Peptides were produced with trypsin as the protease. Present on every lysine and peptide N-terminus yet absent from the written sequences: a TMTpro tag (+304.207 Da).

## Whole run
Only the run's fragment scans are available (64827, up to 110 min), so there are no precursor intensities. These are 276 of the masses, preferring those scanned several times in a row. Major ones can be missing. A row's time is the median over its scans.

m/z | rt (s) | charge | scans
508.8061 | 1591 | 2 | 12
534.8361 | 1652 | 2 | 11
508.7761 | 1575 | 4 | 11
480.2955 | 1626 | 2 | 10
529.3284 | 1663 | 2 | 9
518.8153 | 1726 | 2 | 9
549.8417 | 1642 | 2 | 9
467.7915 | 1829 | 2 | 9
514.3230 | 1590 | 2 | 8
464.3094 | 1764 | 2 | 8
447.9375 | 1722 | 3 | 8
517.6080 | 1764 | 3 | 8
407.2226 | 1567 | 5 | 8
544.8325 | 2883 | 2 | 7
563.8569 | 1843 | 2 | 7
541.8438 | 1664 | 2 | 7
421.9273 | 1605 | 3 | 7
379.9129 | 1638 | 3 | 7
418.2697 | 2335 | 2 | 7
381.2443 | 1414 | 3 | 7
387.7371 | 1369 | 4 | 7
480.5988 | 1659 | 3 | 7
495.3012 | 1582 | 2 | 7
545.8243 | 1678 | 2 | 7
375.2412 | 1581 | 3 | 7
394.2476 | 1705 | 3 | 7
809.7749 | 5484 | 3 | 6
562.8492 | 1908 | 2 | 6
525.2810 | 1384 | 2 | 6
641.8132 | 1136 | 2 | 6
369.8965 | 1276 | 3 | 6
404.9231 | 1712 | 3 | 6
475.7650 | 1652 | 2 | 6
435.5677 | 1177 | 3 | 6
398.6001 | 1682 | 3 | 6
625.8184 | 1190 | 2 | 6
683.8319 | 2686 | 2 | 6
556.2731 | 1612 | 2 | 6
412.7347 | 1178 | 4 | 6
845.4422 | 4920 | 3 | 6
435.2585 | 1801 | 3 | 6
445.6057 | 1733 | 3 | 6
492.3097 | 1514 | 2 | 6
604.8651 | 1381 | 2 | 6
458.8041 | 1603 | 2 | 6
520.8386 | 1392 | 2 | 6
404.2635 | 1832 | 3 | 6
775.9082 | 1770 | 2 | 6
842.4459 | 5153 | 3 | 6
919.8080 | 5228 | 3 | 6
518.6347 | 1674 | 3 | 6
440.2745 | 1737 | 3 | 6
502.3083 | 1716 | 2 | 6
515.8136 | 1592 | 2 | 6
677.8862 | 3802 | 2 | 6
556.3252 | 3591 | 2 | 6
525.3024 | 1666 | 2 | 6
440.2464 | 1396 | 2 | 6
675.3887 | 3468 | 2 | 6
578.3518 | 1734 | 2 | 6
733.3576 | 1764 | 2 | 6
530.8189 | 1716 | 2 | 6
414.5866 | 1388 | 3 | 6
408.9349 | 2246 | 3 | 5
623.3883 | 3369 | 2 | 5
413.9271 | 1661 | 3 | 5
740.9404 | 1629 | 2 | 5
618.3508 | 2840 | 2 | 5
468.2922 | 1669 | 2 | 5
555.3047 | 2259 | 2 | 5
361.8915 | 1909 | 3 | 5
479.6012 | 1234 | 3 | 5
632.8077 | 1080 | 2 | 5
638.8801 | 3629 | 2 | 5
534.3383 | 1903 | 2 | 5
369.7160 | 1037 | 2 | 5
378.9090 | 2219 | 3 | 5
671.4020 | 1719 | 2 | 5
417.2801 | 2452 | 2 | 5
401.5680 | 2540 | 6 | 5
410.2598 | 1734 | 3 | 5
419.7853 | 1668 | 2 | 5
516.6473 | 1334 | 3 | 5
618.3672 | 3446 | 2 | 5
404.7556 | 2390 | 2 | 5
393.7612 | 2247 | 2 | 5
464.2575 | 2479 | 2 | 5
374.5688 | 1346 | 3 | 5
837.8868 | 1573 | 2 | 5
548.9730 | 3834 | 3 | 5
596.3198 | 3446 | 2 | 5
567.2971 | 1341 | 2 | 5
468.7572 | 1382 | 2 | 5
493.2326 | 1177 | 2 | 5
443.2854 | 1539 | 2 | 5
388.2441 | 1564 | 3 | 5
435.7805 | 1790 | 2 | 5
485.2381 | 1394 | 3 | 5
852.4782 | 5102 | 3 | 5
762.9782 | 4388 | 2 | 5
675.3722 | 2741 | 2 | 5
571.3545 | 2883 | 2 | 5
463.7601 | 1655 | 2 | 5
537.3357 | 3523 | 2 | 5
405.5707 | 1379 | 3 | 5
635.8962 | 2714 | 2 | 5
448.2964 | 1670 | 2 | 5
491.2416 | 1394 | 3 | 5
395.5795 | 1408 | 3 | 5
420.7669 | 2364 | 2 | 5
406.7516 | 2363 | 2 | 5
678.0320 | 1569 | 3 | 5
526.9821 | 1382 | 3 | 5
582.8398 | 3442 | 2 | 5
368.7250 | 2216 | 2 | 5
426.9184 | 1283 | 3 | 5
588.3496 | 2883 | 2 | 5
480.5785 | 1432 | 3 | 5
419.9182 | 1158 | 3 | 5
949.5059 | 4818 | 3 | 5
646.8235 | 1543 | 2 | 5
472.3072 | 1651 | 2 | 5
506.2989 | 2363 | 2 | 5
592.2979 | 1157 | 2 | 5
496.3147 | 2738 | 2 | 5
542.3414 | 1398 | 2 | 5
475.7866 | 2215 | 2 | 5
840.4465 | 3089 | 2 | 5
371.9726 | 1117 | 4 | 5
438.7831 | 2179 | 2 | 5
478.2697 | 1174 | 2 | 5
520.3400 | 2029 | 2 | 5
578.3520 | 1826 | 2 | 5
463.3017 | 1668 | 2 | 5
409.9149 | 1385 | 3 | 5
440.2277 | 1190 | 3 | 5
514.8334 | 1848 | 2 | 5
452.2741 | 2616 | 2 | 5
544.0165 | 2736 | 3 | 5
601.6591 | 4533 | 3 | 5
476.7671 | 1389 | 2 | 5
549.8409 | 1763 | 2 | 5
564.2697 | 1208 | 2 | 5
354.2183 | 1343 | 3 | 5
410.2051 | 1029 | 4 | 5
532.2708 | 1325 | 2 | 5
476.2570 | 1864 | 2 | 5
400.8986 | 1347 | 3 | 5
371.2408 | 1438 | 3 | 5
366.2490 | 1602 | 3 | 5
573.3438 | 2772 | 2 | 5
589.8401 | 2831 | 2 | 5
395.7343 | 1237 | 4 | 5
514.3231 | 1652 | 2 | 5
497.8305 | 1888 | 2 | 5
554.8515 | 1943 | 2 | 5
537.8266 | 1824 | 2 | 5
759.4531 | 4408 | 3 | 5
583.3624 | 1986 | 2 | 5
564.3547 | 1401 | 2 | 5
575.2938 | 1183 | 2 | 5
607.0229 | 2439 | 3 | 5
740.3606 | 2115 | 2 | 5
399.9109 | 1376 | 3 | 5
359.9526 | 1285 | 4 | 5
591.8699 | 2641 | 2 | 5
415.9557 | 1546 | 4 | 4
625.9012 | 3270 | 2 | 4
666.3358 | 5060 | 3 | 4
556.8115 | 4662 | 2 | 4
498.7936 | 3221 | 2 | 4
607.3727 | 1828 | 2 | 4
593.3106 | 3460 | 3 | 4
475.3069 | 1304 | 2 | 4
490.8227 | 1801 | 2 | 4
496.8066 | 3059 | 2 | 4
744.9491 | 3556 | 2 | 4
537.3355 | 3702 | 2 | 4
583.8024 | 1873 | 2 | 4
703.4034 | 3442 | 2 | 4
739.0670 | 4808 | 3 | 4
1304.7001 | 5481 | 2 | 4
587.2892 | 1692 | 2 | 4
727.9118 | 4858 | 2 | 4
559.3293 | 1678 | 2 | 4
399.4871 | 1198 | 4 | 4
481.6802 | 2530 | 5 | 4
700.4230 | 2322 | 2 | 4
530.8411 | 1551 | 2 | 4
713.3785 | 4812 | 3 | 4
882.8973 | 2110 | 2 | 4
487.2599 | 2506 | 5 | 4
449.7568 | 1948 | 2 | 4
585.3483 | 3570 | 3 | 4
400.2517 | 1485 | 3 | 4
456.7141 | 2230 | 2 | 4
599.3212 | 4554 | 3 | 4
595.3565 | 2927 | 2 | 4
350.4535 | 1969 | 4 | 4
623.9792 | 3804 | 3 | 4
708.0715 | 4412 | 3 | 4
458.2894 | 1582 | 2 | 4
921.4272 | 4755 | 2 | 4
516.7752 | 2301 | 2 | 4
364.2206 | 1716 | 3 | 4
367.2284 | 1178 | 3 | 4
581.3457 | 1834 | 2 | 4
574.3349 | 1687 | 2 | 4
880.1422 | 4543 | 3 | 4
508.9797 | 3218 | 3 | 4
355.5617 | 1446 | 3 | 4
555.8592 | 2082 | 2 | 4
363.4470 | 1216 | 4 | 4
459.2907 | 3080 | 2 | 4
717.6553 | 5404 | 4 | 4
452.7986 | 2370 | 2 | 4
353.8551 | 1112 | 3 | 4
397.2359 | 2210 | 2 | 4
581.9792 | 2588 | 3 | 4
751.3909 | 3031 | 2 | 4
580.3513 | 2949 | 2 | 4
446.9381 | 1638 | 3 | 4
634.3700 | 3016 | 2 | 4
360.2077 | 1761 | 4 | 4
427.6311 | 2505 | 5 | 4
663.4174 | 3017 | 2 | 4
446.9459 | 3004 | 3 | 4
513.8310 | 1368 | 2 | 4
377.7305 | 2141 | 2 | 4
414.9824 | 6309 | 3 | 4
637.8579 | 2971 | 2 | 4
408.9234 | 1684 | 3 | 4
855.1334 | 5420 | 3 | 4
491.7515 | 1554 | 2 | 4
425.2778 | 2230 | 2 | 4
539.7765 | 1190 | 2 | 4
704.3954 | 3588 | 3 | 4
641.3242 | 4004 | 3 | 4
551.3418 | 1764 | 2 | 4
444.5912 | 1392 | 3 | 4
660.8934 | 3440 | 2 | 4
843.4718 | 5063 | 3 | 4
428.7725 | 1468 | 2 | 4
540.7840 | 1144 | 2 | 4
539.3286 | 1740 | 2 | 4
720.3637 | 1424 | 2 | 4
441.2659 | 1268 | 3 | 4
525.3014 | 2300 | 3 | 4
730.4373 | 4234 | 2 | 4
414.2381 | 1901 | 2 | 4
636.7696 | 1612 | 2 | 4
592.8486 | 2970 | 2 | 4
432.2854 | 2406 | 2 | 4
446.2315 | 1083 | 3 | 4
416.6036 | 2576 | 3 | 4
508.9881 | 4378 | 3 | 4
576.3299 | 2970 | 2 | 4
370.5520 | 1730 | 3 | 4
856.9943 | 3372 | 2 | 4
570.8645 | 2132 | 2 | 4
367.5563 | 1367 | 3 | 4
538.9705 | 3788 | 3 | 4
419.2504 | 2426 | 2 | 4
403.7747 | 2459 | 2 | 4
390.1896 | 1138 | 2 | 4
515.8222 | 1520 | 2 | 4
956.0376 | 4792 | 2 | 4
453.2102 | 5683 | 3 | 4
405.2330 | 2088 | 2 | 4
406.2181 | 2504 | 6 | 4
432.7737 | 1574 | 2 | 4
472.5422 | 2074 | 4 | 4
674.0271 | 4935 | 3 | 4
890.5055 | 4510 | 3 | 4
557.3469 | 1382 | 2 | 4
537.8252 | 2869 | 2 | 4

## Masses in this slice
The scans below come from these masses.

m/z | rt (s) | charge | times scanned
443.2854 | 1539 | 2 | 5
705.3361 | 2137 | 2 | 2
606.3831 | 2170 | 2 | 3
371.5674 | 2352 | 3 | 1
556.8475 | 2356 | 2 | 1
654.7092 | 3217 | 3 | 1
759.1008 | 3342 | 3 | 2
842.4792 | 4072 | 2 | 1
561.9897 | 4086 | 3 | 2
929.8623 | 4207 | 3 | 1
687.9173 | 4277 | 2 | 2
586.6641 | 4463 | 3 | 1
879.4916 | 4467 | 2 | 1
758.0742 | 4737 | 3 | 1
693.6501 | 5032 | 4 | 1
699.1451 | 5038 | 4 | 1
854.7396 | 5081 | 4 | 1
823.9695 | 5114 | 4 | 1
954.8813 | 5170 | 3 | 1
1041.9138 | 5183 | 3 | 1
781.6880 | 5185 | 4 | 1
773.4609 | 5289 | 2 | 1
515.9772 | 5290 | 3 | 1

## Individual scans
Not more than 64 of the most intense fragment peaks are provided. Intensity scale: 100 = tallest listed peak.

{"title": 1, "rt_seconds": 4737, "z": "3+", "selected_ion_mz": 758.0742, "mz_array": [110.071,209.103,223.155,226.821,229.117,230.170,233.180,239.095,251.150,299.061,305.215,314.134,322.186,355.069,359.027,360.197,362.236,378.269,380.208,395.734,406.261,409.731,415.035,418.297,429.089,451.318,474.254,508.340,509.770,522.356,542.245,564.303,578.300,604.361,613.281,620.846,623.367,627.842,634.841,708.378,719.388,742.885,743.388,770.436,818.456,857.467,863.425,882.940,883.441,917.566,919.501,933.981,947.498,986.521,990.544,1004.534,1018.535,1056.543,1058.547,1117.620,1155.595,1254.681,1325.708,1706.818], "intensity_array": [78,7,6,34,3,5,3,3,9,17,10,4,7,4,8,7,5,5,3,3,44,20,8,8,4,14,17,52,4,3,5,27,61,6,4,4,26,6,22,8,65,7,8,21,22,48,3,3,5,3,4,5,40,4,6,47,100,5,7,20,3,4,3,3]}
Assignment: TPTDVEAHLFSFDGK (high)
Assignments:
- 1018.535: b7
- 110.071: imm. H
- 719.388: b4
- 578.300: b8^2+
- 508.340: y2
- 857.467: y5
- 1004.534: y6
- 406.261: b1
- 947.498: b6
- 623.367: y3
- 634.841: b9^2+
- 818.456: b5
- 770.436: y4
- 1117.620: y7
- 451.318: y1
- 305.215: cleaved tag
- 251.150: int HL
- 708.378: b10^2+
- 743.388: b11-H2O^2+ iso1
- 742.885: b11-H2O^2+
- 322.186: int AHL
- 209.103: int AH
- 990.544: a7
- 604.361: b3
- 627.842: y8^2+
- 223.155: int HL-CO
- 542.245: int PTDVE
- 883.441: b13^2+ iso1
- 933.981: y14^2+
- 378.269: a1
- 919.501: a6
- 314.134: int PTD
- 986.521: y6-H2O
- 613.281: int PTDVEA
- 1254.681: y8
- 1155.595: b8
- 882.940: b13^2+
- 229.117: int VE
- 1325.708: y9

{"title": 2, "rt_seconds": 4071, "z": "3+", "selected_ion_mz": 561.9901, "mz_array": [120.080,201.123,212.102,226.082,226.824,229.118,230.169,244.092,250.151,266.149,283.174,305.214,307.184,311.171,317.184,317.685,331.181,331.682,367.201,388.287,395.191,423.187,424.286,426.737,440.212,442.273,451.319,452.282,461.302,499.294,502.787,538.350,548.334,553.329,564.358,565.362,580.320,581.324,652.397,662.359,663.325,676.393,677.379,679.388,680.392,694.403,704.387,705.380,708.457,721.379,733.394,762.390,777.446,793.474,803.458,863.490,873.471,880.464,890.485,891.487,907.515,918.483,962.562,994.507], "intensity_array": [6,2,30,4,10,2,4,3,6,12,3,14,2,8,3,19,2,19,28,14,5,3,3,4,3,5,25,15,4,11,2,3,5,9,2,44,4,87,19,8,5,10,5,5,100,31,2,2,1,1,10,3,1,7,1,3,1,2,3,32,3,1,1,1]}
Assignment: FEVPNVENK (high)
Assignments:
- 680.392: b3
- 581.324: b2
- 565.362: y2
- 891.487: b5
- 694.403: y3
- 212.102: int PN
- 451.319: y1
- 652.397: a3
- 452.282: b1
- 305.214: cleaved tag
- 676.393: y3-H2O
- 553.329: a2
- 311.171: int VPN
- 793.474: y4
- 120.080: imm. F
- 548.334: y2-NH3
- 677.379: y3-NH3
- 226.082: int EN-H2O
- 907.515: y5
- 863.490: a5
- 440.212: int EVPN
- 424.286: a1
- 890.485: y5-NH3
- 244.092: int EN
- 229.118: int EV
- 502.787: y6^2+
- 201.123: int EV-CO
- 777.446: b4
- 873.471: b5-H2O

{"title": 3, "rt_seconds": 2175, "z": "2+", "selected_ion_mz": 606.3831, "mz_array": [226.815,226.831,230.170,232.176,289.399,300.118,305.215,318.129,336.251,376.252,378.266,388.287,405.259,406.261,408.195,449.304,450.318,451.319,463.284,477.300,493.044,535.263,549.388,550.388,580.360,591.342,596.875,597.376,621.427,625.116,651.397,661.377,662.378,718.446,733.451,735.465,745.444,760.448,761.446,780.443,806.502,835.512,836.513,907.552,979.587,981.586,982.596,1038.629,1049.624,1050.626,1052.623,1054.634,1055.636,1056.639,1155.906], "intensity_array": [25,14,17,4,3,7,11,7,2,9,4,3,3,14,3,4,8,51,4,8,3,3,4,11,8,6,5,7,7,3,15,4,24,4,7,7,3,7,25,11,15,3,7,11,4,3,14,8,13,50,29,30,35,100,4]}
Assignment: AGASAVK (very low)
Assignments:
- 451.319: y1
- 761.446: b6
- 662.378: b5
- 305.215: cleaved tag
- 550.388: y2
- 376.252: b1
- 733.451: a6
- 836.513: y6
- 621.427: y3
- 597.376: p-H2O^2+
- 591.342: b4

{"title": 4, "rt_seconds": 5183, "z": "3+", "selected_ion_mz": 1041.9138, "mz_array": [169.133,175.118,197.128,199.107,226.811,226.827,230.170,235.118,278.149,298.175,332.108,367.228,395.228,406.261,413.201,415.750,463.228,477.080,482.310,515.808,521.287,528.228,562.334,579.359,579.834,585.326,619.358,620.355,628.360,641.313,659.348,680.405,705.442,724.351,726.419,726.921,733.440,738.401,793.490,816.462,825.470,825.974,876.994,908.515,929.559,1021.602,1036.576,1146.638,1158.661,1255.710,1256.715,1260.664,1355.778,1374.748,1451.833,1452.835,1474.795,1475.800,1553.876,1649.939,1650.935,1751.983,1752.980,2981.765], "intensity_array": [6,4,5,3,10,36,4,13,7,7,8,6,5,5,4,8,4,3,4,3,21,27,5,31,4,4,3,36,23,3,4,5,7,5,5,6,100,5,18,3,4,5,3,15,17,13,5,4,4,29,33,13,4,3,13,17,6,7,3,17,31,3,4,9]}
Assignment: TDVLPVTDDLTPTPVPHLDLTPPPIR (high)
Assignments:
- 733.440: b4
- 620.355: b3
- 1256.715: y11 iso1
- 579.359: y5
- 1650.935: y15 iso1
- 1255.710: y11
- 528.228: int PVTDD
- 628.360: y11^2+
- 521.287: b2
- 793.490: y7
- 1649.939: y15
- 1452.835: y13 iso1
- 929.559: b6
- 908.515: y8
- 1260.664: b9
- 235.118: int PH
- 1021.602: y9
- 1451.833: y13
- 332.108: int TDD
- 1475.800: b11 iso1
- 705.442: a4
- 298.175: int PVT
- 1474.795: b11
- 169.133: int PV-CO
- 726.921: y13^2+ iso1
- 825.974: y15^2+ iso1
- 406.261: b1
- 562.334: y5-NH3
- 726.419: y13^2+
- 197.128: int PV
- 680.405: y6
- 395.228: int PTPV
- 659.348: int PVPHLD
- 1158.661: y10
- 825.470: y15^2+
- 482.310: y4
- 463.228: int PHLD
- 413.201: int PVTD
- 579.834: y10^2+
- 175.118: y1
- 199.107: int TP
- 641.313: int PVTDDL
- 619.358: y11-H2O^2+
- 816.462: y15-H2O^2+

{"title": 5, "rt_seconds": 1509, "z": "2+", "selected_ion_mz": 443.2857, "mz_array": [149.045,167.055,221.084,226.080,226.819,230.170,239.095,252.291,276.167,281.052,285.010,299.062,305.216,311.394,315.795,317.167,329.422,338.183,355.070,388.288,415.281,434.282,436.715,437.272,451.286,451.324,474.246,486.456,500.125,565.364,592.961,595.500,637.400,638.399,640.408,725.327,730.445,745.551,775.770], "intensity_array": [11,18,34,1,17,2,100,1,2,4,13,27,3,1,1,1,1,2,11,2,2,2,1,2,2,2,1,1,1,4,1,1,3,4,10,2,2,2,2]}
Assignment: not identified

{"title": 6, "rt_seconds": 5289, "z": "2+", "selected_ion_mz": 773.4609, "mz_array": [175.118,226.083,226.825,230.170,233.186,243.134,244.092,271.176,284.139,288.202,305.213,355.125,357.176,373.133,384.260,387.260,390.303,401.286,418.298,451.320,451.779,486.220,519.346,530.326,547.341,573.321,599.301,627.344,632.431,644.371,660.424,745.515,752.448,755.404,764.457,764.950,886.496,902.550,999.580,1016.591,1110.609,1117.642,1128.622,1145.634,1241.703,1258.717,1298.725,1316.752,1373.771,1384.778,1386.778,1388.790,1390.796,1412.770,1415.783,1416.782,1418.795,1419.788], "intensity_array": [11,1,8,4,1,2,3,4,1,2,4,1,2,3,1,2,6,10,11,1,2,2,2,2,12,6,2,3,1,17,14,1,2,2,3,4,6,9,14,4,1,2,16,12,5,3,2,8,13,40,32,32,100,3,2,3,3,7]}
Assignment: LELIENEILR (high)
Assignments:
- 644.371: y5
- 1128.622: y9
- 660.424: b3
- 999.580: y8
- 1145.634: b7
- 547.341: b2
- 418.298: b1
- 175.118: y1
- 401.286: y3
- 902.550: b5
- 886.496: y7
- 390.303: a1
- 305.213: cleaved tag
- 271.176: y2-NH3
- 1016.591: b6
- 764.950: p-NH3^2+
- 1258.717: b8
- 373.133: int ENE
- 627.344: y5-NH3
- 764.457: p-H2O^2+
- 755.404: y6-H2O
- 530.326: y4
- 357.176: int IEN
- 1117.642: a7
- 486.220: int IENE
- 288.202: y2
- 519.346: a2
- 1110.609: y9-H2O
- 384.260: y3-NH3
- 632.431: a3
- 355.125: int ENE-H2O

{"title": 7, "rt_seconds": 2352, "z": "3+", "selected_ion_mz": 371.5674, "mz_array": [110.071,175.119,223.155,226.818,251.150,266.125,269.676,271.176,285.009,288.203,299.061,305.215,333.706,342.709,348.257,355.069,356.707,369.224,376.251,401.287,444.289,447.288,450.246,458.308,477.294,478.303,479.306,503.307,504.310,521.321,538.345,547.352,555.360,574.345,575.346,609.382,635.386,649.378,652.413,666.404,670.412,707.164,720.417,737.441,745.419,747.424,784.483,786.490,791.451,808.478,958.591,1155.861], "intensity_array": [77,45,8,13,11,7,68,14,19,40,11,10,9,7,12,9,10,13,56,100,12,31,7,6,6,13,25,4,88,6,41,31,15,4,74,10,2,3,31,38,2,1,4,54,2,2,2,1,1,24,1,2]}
Assignment: AAGAHLLR (high)
Assignments:
- 401.287: y3
- 504.310: b3
- 110.071: imm. H
- 575.346: b4
- 269.676: y4^2+
- 376.251: b1
- 737.441: y7
- 175.119: y1
- 538.345: y4
- 288.203: y2
- 666.404: y6
- 547.352: a4
- 447.288: b2
- 271.176: y2-NH3
- 369.224: y7^2+
- 348.257: a1
- 251.150: int HL
- 609.382: y5
- 356.707: b5^2+
- 305.215: cleaved tag
- 333.706: y6^2+
- 223.155: int HL-CO
- 266.125: int GAH
- 521.321: y4-NH3
- 720.417: y7-NH3
- 649.378: y6-NH3

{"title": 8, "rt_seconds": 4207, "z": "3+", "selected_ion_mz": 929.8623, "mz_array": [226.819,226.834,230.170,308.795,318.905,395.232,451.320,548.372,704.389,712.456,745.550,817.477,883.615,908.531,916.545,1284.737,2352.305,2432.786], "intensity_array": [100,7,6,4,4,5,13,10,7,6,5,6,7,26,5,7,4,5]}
Assignment: AAGAELVGM[+15.9949]EDLADQIKK (fairly high)
Assignments:
- 908.531: p-CH4SO^3+
- 451.320: y1
- 883.615: y2
- 704.389: b5
- 712.456: y7^2+
- 817.477: b6
- 916.545: b7

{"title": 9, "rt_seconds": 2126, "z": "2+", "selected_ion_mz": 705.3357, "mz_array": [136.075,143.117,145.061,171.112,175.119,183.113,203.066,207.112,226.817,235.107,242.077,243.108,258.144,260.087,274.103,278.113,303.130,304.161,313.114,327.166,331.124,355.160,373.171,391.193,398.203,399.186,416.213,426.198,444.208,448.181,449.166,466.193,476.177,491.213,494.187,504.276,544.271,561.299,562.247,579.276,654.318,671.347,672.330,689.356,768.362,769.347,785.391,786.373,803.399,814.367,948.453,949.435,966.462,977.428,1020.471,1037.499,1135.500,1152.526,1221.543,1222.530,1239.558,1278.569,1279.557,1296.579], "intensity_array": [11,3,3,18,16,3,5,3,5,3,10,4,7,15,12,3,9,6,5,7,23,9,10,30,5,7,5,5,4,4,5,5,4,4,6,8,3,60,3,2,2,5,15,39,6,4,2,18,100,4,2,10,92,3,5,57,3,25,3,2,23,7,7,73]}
Assignment: HDM[+15.9949]DSLSER (low)
Assignments:
- 391.193: y3
- 175.119: y1
- 504.276: y4
- 304.161: y2

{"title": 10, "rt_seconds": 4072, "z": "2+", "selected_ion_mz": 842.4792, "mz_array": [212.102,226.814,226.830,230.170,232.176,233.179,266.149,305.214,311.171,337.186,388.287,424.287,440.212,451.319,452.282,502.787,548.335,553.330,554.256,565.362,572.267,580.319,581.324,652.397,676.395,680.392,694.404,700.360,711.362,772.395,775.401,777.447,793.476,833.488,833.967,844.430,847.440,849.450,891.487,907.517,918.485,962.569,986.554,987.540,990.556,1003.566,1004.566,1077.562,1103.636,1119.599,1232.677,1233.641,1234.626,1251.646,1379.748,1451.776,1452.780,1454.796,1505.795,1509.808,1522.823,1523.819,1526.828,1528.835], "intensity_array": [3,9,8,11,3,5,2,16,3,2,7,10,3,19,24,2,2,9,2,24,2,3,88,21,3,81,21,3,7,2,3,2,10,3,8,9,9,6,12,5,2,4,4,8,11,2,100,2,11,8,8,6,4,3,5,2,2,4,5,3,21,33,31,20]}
Same neutral mass as scan 2, at another charge and at about the same time. Shared peaks include that scan's b4, b5, y1, y2, y3, y4, y5 and y6^2+.
Assignment: FEVPNVENK (high)
Assignments:
- 1004.566: y6
- 581.324: b2
- 680.392: b3
- 565.362: y2
- 452.282: b1
- 694.404: y3
- 652.397: a3
- 451.319: y1
- 305.214: cleaved tag
- 891.487: b5
- 1103.636: y7
- 990.556: b6
- 424.287: a1
- 793.476: y4
- 553.330: a2
- 1119.599: b7
- 987.540: y6-NH3
- 833.967: p-NH3^2+
- 1232.677: y8
- 1233.641: b8
- 907.517: y5
- 986.554: y6-H2O
- 676.395: y3-H2O
- 311.171: int VPN
- 212.102: int PN
- 440.212: int EVPN
- 554.256: int PNVEN
- 502.787: y6^2+
- 777.447: b4
- 548.335: y2-NH3

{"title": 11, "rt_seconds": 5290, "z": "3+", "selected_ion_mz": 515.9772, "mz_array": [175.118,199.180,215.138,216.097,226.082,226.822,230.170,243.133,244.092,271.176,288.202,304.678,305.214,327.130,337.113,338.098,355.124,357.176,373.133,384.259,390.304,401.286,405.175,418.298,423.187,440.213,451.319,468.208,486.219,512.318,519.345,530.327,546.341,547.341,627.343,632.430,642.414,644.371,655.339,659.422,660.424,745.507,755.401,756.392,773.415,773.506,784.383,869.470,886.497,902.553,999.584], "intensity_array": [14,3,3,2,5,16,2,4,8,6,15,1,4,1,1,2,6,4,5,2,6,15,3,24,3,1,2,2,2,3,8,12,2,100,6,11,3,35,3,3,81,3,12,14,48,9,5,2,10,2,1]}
The same neutral mass as scan 6, at another charge and at about the same time. Recurring here: that scan's b5, y1, y2, y3, y4, y5, y7 and y8.
Assignment: LELIENEILR (high)
Assignments:
- 547.341: b2
- 660.424: b3
- 773.415: y6
- 644.371: y5
- 418.298: b1
- 401.286: y3
- 288.202: y2
- 175.118: y1
- 756.392: y6-NH3
- 530.327: y4
- 755.401: y6-H2O
- 632.430: a3
- 886.497: y7
- 773.506: b4
- 244.092: int EN
- 519.345: a2
- 390.304: a1
- 627.343: y5-NH3
- 271.176: y2-NH3
- 355.124: int ENE-H2O
- 226.082: int EN-H2O
- 373.133: int ENE
- 357.176: int IEN
- 305.214: cleaved tag
- 243.133: int EL
- 215.138: int EL-CO
- 512.318: y4-H2O
- 642.414: b3-H2O
- 745.507: a4
- 902.553: b5
- 486.219: int IENE
- 384.259: y3-NH3
- 216.097: int EN-CO
- 869.470: y7-NH3
- 999.584: y8

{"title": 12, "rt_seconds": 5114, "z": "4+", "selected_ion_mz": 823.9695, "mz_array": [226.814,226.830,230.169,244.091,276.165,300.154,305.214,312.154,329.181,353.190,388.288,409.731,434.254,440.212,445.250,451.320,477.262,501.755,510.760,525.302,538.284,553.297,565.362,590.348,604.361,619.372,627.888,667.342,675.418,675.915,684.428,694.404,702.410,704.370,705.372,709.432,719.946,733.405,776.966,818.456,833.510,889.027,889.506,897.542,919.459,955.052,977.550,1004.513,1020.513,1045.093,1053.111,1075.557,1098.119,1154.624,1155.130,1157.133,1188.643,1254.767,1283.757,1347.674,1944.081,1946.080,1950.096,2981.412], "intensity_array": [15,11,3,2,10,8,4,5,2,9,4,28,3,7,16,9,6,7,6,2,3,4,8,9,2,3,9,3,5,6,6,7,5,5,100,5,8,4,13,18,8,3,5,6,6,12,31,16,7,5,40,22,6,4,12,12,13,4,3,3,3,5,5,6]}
Assignment: GDIDIADALPVDQLNALKQENK (high)
Assignments:
- 705.372: b4
- 1053.111: y13^2+
- 1075.557: b8
- 818.456: b5
- 1004.513: b7
- 776.966: y8^2+
- 1188.643: b9
- 955.052: y11^2+
- 627.888: y5^2+
- 451.320: y1
- 590.348: b3
- 833.510: y9^2+
- 300.154: int DIA
- 565.362: y2
- 719.946: y7^2+
- 440.212: int PVDQ
- 694.404: y3
- 684.428: y6^2+
- 477.262: b2
- 897.542: y10^2+
- 675.915: y6-NH3^2+
- 312.154: int PVD
- 702.410: y13^3+
- 675.418: y6-H2O^2+
- 553.297: int PVDQL
- 305.214: cleaved tag
- 1254.767: y5
- 619.372: y5-NH3^2+
- 889.027: y10-NH3^2+
- 667.342: int PVDQLN
- 244.091: int DQ

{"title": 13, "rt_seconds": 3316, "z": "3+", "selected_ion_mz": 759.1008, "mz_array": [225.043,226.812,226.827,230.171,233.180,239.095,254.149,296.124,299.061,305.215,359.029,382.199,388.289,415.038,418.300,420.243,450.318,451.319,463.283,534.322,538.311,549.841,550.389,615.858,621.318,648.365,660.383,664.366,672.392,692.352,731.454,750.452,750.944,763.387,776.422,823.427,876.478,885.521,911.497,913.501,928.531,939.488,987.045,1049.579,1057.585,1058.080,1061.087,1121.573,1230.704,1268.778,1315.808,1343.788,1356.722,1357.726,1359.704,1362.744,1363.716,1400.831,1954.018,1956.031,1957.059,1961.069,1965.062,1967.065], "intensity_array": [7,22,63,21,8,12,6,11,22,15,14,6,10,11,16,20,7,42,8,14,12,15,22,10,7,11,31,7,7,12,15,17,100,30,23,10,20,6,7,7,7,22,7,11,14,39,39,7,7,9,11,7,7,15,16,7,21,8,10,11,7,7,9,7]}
Assignment: DSNAAIMNAAEKK (high)
Assignments:
- 451.319: y1
- 763.387: b5
- 420.243: b1
- 876.478: b6
- 305.215: cleaved tag
- 692.352: b4
- 1268.778: y6
- 1121.573: b8
- 621.318: b3
- 928.531: y12^2+

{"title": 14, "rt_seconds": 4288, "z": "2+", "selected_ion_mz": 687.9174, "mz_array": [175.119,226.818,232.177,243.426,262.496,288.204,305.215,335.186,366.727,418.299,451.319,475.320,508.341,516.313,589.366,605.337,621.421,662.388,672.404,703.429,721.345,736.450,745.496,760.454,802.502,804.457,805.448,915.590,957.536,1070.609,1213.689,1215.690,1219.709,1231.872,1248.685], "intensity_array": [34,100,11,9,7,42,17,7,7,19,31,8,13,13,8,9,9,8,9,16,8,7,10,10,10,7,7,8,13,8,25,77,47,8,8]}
Assignment: LGVEVIAVDR (high)
Assignments:
- 175.119: y1
- 418.299: b1
- 305.215: cleaved tag
- 703.429: b4
- 957.536: y9
- 802.502: b5
- 672.404: y6
- 915.590: b6
- 475.320: b2

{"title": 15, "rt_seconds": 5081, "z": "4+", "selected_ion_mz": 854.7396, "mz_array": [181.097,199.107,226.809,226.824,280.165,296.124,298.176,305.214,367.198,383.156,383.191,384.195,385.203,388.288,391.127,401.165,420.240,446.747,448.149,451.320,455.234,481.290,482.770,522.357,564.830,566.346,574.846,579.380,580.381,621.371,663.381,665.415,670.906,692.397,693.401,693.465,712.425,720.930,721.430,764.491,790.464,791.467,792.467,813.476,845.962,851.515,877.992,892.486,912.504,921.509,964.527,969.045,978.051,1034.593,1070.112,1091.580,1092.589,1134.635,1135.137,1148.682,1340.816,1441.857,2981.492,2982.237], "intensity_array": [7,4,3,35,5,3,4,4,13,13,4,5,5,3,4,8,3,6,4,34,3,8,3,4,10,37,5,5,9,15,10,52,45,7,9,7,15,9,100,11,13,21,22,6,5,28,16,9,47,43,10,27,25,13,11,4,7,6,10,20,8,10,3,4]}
Assignment: DKFEIVTPSESILAEPTVSVVDK (high)
Assignments:
- 721.430: b7^2+
- 665.415: y3
- 912.504: b11-H2O^2+
- 670.906: b6^2+
- 921.509: b11^2+
- 566.346: y2
- 451.320: y1
- 851.515: y5
- 969.045: b12-H2O^2+
- 978.051: b12^2+
- 1148.682: y8
- 877.992: b10^2+
- 712.425: b7-H2O^2+
- 621.371: b5^2+
- 1034.593: b13^2+
- 1070.112: b14^2+
- 1441.857: b7
- 564.830: b4^2+
- 1135.137: b15^2+ iso1
- 580.381: int KF
- 1340.816: b6
- 401.165: int PSES
- 181.097: int TP-H2O
- 813.476: b9^2+
- 1134.635: b15^2+
- 280.165: int VTP-H2O
- 574.846: y8^2+
- 199.107: int TP
- 298.176: int VTP
- 305.214: cleaved tag
- 420.240: b1

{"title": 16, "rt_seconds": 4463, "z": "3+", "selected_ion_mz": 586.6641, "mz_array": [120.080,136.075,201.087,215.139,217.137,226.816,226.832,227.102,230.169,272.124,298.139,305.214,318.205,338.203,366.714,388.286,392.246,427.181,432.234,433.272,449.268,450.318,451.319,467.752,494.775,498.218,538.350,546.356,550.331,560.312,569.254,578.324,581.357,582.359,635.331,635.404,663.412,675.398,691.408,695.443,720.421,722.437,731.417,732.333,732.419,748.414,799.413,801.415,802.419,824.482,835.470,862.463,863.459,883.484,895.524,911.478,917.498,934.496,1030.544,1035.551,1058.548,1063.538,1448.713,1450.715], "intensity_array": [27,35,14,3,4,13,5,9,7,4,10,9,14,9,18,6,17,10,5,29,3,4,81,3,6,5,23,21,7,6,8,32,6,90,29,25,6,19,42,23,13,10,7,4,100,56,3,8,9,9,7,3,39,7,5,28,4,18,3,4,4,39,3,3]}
Assignment: QIEGMAEIMK (high)
Assignments:
- 732.419: b4
- 582.359: y2
- 451.319: y1
- 1063.538: b7
- 863.459: b5
- 433.272: b1
- 695.443: y3
- 546.356: b2
- 675.398: b3
- 934.496: b6
- 201.087: int AE
- 305.214: cleaved tag
- 824.482: y4
- 835.470: a5
- 895.524: y5
- 1035.551: a7
Likely co-fragmented peptide: SWLPEAEAAYAQSPSK, 4+, precursor 586.57. Ions: y2 538.350, b2 578.324, y3 635.404, b3 691.408, y4 722.437, b5 917.498

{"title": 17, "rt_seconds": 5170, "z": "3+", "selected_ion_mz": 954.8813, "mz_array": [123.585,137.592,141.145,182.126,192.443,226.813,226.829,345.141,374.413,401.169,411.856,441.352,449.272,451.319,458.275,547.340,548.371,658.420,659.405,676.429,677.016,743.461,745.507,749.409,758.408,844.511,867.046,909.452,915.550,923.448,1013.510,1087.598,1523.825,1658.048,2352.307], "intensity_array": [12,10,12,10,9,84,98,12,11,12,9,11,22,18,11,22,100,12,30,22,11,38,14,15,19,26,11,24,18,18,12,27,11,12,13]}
Assignment: EIPVTAGDLDVTILSTGTVQPK (fairly high)
Assignments:
- 548.371: y2
- 743.461: b4
- 659.405: y3-NH3
- 1087.598: b8
- 844.511: b5
- 547.340: b2
- 676.429: y3
- 451.319: y1
- 915.550: b6
- 658.420: y3-H2O
- 345.141: int TAGD

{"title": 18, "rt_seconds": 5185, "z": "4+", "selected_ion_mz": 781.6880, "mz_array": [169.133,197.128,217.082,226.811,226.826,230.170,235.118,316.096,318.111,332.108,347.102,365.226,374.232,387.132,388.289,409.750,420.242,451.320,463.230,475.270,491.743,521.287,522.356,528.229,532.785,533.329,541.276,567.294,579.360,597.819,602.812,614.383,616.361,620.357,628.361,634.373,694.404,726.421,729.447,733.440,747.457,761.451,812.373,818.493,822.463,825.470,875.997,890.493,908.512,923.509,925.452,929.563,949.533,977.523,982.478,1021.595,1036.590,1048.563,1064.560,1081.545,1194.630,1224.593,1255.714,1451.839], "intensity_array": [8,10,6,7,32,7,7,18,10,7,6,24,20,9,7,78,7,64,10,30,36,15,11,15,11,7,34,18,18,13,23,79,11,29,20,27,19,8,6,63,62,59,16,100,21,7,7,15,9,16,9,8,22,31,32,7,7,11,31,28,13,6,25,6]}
The same neutral mass as scan 4, in a different charge state and at about the same time. Shared peaks include scan 4's y5, y8, y9, y11, y11^2+, y13, y13^2+ and y15^2+.
Assignment: TDVLPVTDDLTPTPVPHLDLTPPPIR (fairly high)
Assignments:
- 733.440: b4
- 620.357: b3
- 1255.714: y11
- 628.361: y11^2+
- 579.360: y5
- 521.287: b2
- 908.512: y8
- 929.563: b6
- 726.421: y13^2+
- 875.997: y16^2+
- 825.470: y15^2+
- 1021.595: y9
- 1451.839: y13

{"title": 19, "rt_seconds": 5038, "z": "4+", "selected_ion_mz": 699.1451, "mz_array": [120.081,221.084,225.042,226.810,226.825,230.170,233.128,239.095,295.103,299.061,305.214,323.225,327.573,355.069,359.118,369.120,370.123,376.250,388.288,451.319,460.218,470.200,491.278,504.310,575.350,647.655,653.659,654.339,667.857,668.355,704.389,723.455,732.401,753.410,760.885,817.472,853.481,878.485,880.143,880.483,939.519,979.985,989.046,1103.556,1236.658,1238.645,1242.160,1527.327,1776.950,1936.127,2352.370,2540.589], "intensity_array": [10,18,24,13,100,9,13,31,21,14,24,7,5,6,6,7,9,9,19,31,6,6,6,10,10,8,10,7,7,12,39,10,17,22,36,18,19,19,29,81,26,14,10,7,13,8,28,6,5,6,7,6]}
Assignment: AAGAELVGMEDLADQIKK with a sodium ion in place of a proton (+21.982 Da) (unlocalised) (low)
Assignments:
- 704.389: b5
- 451.319: y1
- 939.519: y11^2+
- 305.214: cleaved tag
- 817.472: b6
- 575.350: b4
- 989.046: y12^2+
- 504.310: b3
- 723.455: y7^2+
- 376.250: b1

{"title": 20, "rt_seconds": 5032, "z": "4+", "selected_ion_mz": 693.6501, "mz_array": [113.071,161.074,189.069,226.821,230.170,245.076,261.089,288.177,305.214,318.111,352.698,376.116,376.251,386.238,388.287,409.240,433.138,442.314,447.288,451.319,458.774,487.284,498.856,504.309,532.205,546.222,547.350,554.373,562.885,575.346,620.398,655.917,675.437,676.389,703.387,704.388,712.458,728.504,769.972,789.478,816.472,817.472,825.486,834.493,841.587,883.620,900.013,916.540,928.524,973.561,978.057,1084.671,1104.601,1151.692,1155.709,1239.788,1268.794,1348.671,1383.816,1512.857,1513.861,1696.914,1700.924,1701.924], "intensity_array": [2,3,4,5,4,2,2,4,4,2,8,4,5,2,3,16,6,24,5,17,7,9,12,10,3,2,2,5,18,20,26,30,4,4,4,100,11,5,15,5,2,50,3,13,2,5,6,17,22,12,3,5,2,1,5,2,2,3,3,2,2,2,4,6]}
Relative to scan 8, the neutral mass is about 15.99 Da lighter. The peaks in common include that scan's b5, b6, b7, y1, y2 and y7^2+.
Assignment: AAGAELVGMEDLADQIKK (high)
Assignments:
- 704.388: b5
- 817.472: b6
- 655.917: y6^2+
- 620.398: y5^2+
- 442.314: y2^2+
- 928.524: y11^2+
- 575.346: b4
- 562.885: y4^2+
- 451.319: y1
- 916.540: b7
- 769.972: y8^2+
- 834.493: y9^2+
- 498.856: y3^2+
- 973.561: b8
- 712.458: y7^2+
- 504.309: b3
- 433.138: int GMED
- 900.013: y10^2+
- 554.373: y4-NH3^2+
- 883.620: y2
- 447.288: b2
- 376.251: b1
- 789.478: a6
- 676.389: a5
- 305.214: cleaved tag
- 376.116: int MED
- 189.069: int GM
- 978.057: y12^2+
- 1348.671: b11
- 161.074: int GM-CO
- 825.486: y9-H2O^2+
- 318.111: int GME
- 1239.788: y5
- 245.076: int ED
- 1104.601: b9
- 261.089: int ME
- 547.350: a4

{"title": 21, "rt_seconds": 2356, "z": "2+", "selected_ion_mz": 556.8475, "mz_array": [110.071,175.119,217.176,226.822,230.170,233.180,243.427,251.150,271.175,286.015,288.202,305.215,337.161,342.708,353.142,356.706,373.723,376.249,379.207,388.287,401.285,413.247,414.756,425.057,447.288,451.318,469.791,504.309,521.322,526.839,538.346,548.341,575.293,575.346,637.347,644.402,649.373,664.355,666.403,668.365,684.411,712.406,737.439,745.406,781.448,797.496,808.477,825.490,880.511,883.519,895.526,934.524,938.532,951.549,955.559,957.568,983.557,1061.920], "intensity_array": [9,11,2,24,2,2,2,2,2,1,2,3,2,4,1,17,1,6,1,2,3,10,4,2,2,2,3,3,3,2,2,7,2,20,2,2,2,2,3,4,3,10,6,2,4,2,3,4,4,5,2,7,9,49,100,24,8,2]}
The same neutral mass as scan 7, in a different charge state and at about the same time. Recurring here: that scan's b4, b5^2+, y1, y2, y3, y4, y6 and y7.
Assignment: AAGAHLLR (high)
Assignments:
- 575.346: b4
- 356.706: b5^2+
- 175.119: y1
- 413.247: b6^2+
- 712.406: b5
- 110.071: imm. H
- 737.439: y7
- 376.249: b1
- 825.490: b6
- 684.411: a5
- 521.322: y4-NH3
- 469.791: b7^2+
- 401.285: y3
- 504.309: b3
- 666.403: y6
- 305.215: cleaved tag
- 538.346: y4
- 447.288: b2
- 797.496: a6
- 649.373: y6-NH3
- 271.175: y2-NH3
- 337.161: int AGAH
- 288.202: y2
- 379.207: int GAHL

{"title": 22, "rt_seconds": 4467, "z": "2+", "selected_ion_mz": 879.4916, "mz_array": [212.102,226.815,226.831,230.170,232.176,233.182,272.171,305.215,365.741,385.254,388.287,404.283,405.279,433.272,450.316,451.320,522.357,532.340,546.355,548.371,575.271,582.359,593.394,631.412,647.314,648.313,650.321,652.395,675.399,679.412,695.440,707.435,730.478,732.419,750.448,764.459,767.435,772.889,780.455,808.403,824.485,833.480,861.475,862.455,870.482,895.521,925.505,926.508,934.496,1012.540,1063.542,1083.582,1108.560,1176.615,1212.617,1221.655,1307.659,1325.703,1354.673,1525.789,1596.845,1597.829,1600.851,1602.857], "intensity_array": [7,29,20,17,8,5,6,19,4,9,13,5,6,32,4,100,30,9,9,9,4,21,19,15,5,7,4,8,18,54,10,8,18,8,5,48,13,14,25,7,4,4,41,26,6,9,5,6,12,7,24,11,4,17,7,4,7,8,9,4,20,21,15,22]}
The same neutral mass as scan 16, at another charge and at about the same time. Recurring here: scan 16's b4, b6, b7, y1, y2, y3, y4 and y5.
Assignment: QIEGMAEIMK (high)
Assignments:
- 451.320: y1
- 433.272: b1
- 1063.542: b7
- 582.359: y2
- 305.215: cleaved tag
- 675.399: b3
- 1176.615: b8
- 934.496: b6
- 1083.582: y7
- 695.440: y3
- 895.521: y5
- 546.355: b2
- 1325.703: y9
- 732.419: b4
- 1307.659: b9
- 1212.617: y8
- 870.482: p-H2O^2+
- 405.279: a1
- 824.485: y4

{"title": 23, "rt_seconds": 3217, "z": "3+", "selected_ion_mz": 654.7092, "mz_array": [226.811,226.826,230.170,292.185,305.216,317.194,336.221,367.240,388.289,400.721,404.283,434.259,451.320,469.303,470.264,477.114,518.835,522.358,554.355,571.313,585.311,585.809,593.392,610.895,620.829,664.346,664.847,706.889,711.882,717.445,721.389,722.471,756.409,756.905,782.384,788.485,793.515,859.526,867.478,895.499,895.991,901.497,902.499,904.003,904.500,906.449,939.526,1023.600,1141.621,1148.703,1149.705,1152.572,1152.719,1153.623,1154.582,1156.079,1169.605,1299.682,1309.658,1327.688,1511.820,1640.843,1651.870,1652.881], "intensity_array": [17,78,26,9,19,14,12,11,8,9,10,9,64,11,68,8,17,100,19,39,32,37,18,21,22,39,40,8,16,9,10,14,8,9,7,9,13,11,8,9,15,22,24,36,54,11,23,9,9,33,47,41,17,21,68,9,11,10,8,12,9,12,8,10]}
Assignment: RLSYDTEASIAK (high)
Assignments:
- 522.358: y2
- 470.264: b5^2+
- 451.320: y1
- 1152.572: b7-NH3
- 664.847: b9^2+ iso1
- 664.346: b9^2+
- 585.809: b7^2+ iso1
- 585.311: b7^2+
- 939.526: b5
- 620.829: b8^2+
- 305.216: cleaved tag
- 711.882: b10-H2O^2+
- 722.471: y4
- 793.515: y5
- 1327.688: b9
- 1169.605: b7
- 1299.682: a9
- 1511.820: b11
- 756.905: b11^2+ iso1
- 1141.621: a7
- 1023.600: y7
- 1309.658: b9-H2O
- 756.409: b11^2+

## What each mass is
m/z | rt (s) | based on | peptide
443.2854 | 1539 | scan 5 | unknown
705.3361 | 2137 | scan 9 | HDM[+15.9949]DSLSER (only a guess)
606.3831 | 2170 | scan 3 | AGASAVK (only a guess)
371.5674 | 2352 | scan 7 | AAGAHLLR
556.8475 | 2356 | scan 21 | AAGAHLLR
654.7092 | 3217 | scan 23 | RLSYDTEASIAK
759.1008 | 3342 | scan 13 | DSNAAIMNAAEKK
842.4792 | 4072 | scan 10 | FEVPNVENK
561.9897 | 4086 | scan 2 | FEVPNVENK
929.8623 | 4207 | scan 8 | AAGAELVGM[+15.9949]EDLADQIKK
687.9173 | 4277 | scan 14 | LGVEVIAVDR
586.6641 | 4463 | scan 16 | QIEGMAEIMK
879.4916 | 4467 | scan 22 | QIEGMAEIMK
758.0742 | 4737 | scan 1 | TPTDVEAHLFSFDGK
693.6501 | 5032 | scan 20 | AAGAELVGMEDLADQIKK
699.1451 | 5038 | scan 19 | AAGAELVGMEDLADQIKK and a sodium ion in place of a proton (+21.982 Da), position not fixed by the fragments (only a guess)
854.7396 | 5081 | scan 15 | DKFEIVTPSESILAEPTVSVVDK
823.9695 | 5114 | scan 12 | GDIDIADALPVDQLNALKQENK
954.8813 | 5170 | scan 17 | EIPVTAGDLDVTILSTGTVQPK
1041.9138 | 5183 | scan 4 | TDVLPVTDDLTPTPVPHLDLTPPPIR
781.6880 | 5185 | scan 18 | TDVLPVTDDLTPTPVPHLDLTPPPIR
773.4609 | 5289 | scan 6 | LELIENEILR
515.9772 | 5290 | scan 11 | LELIENEILR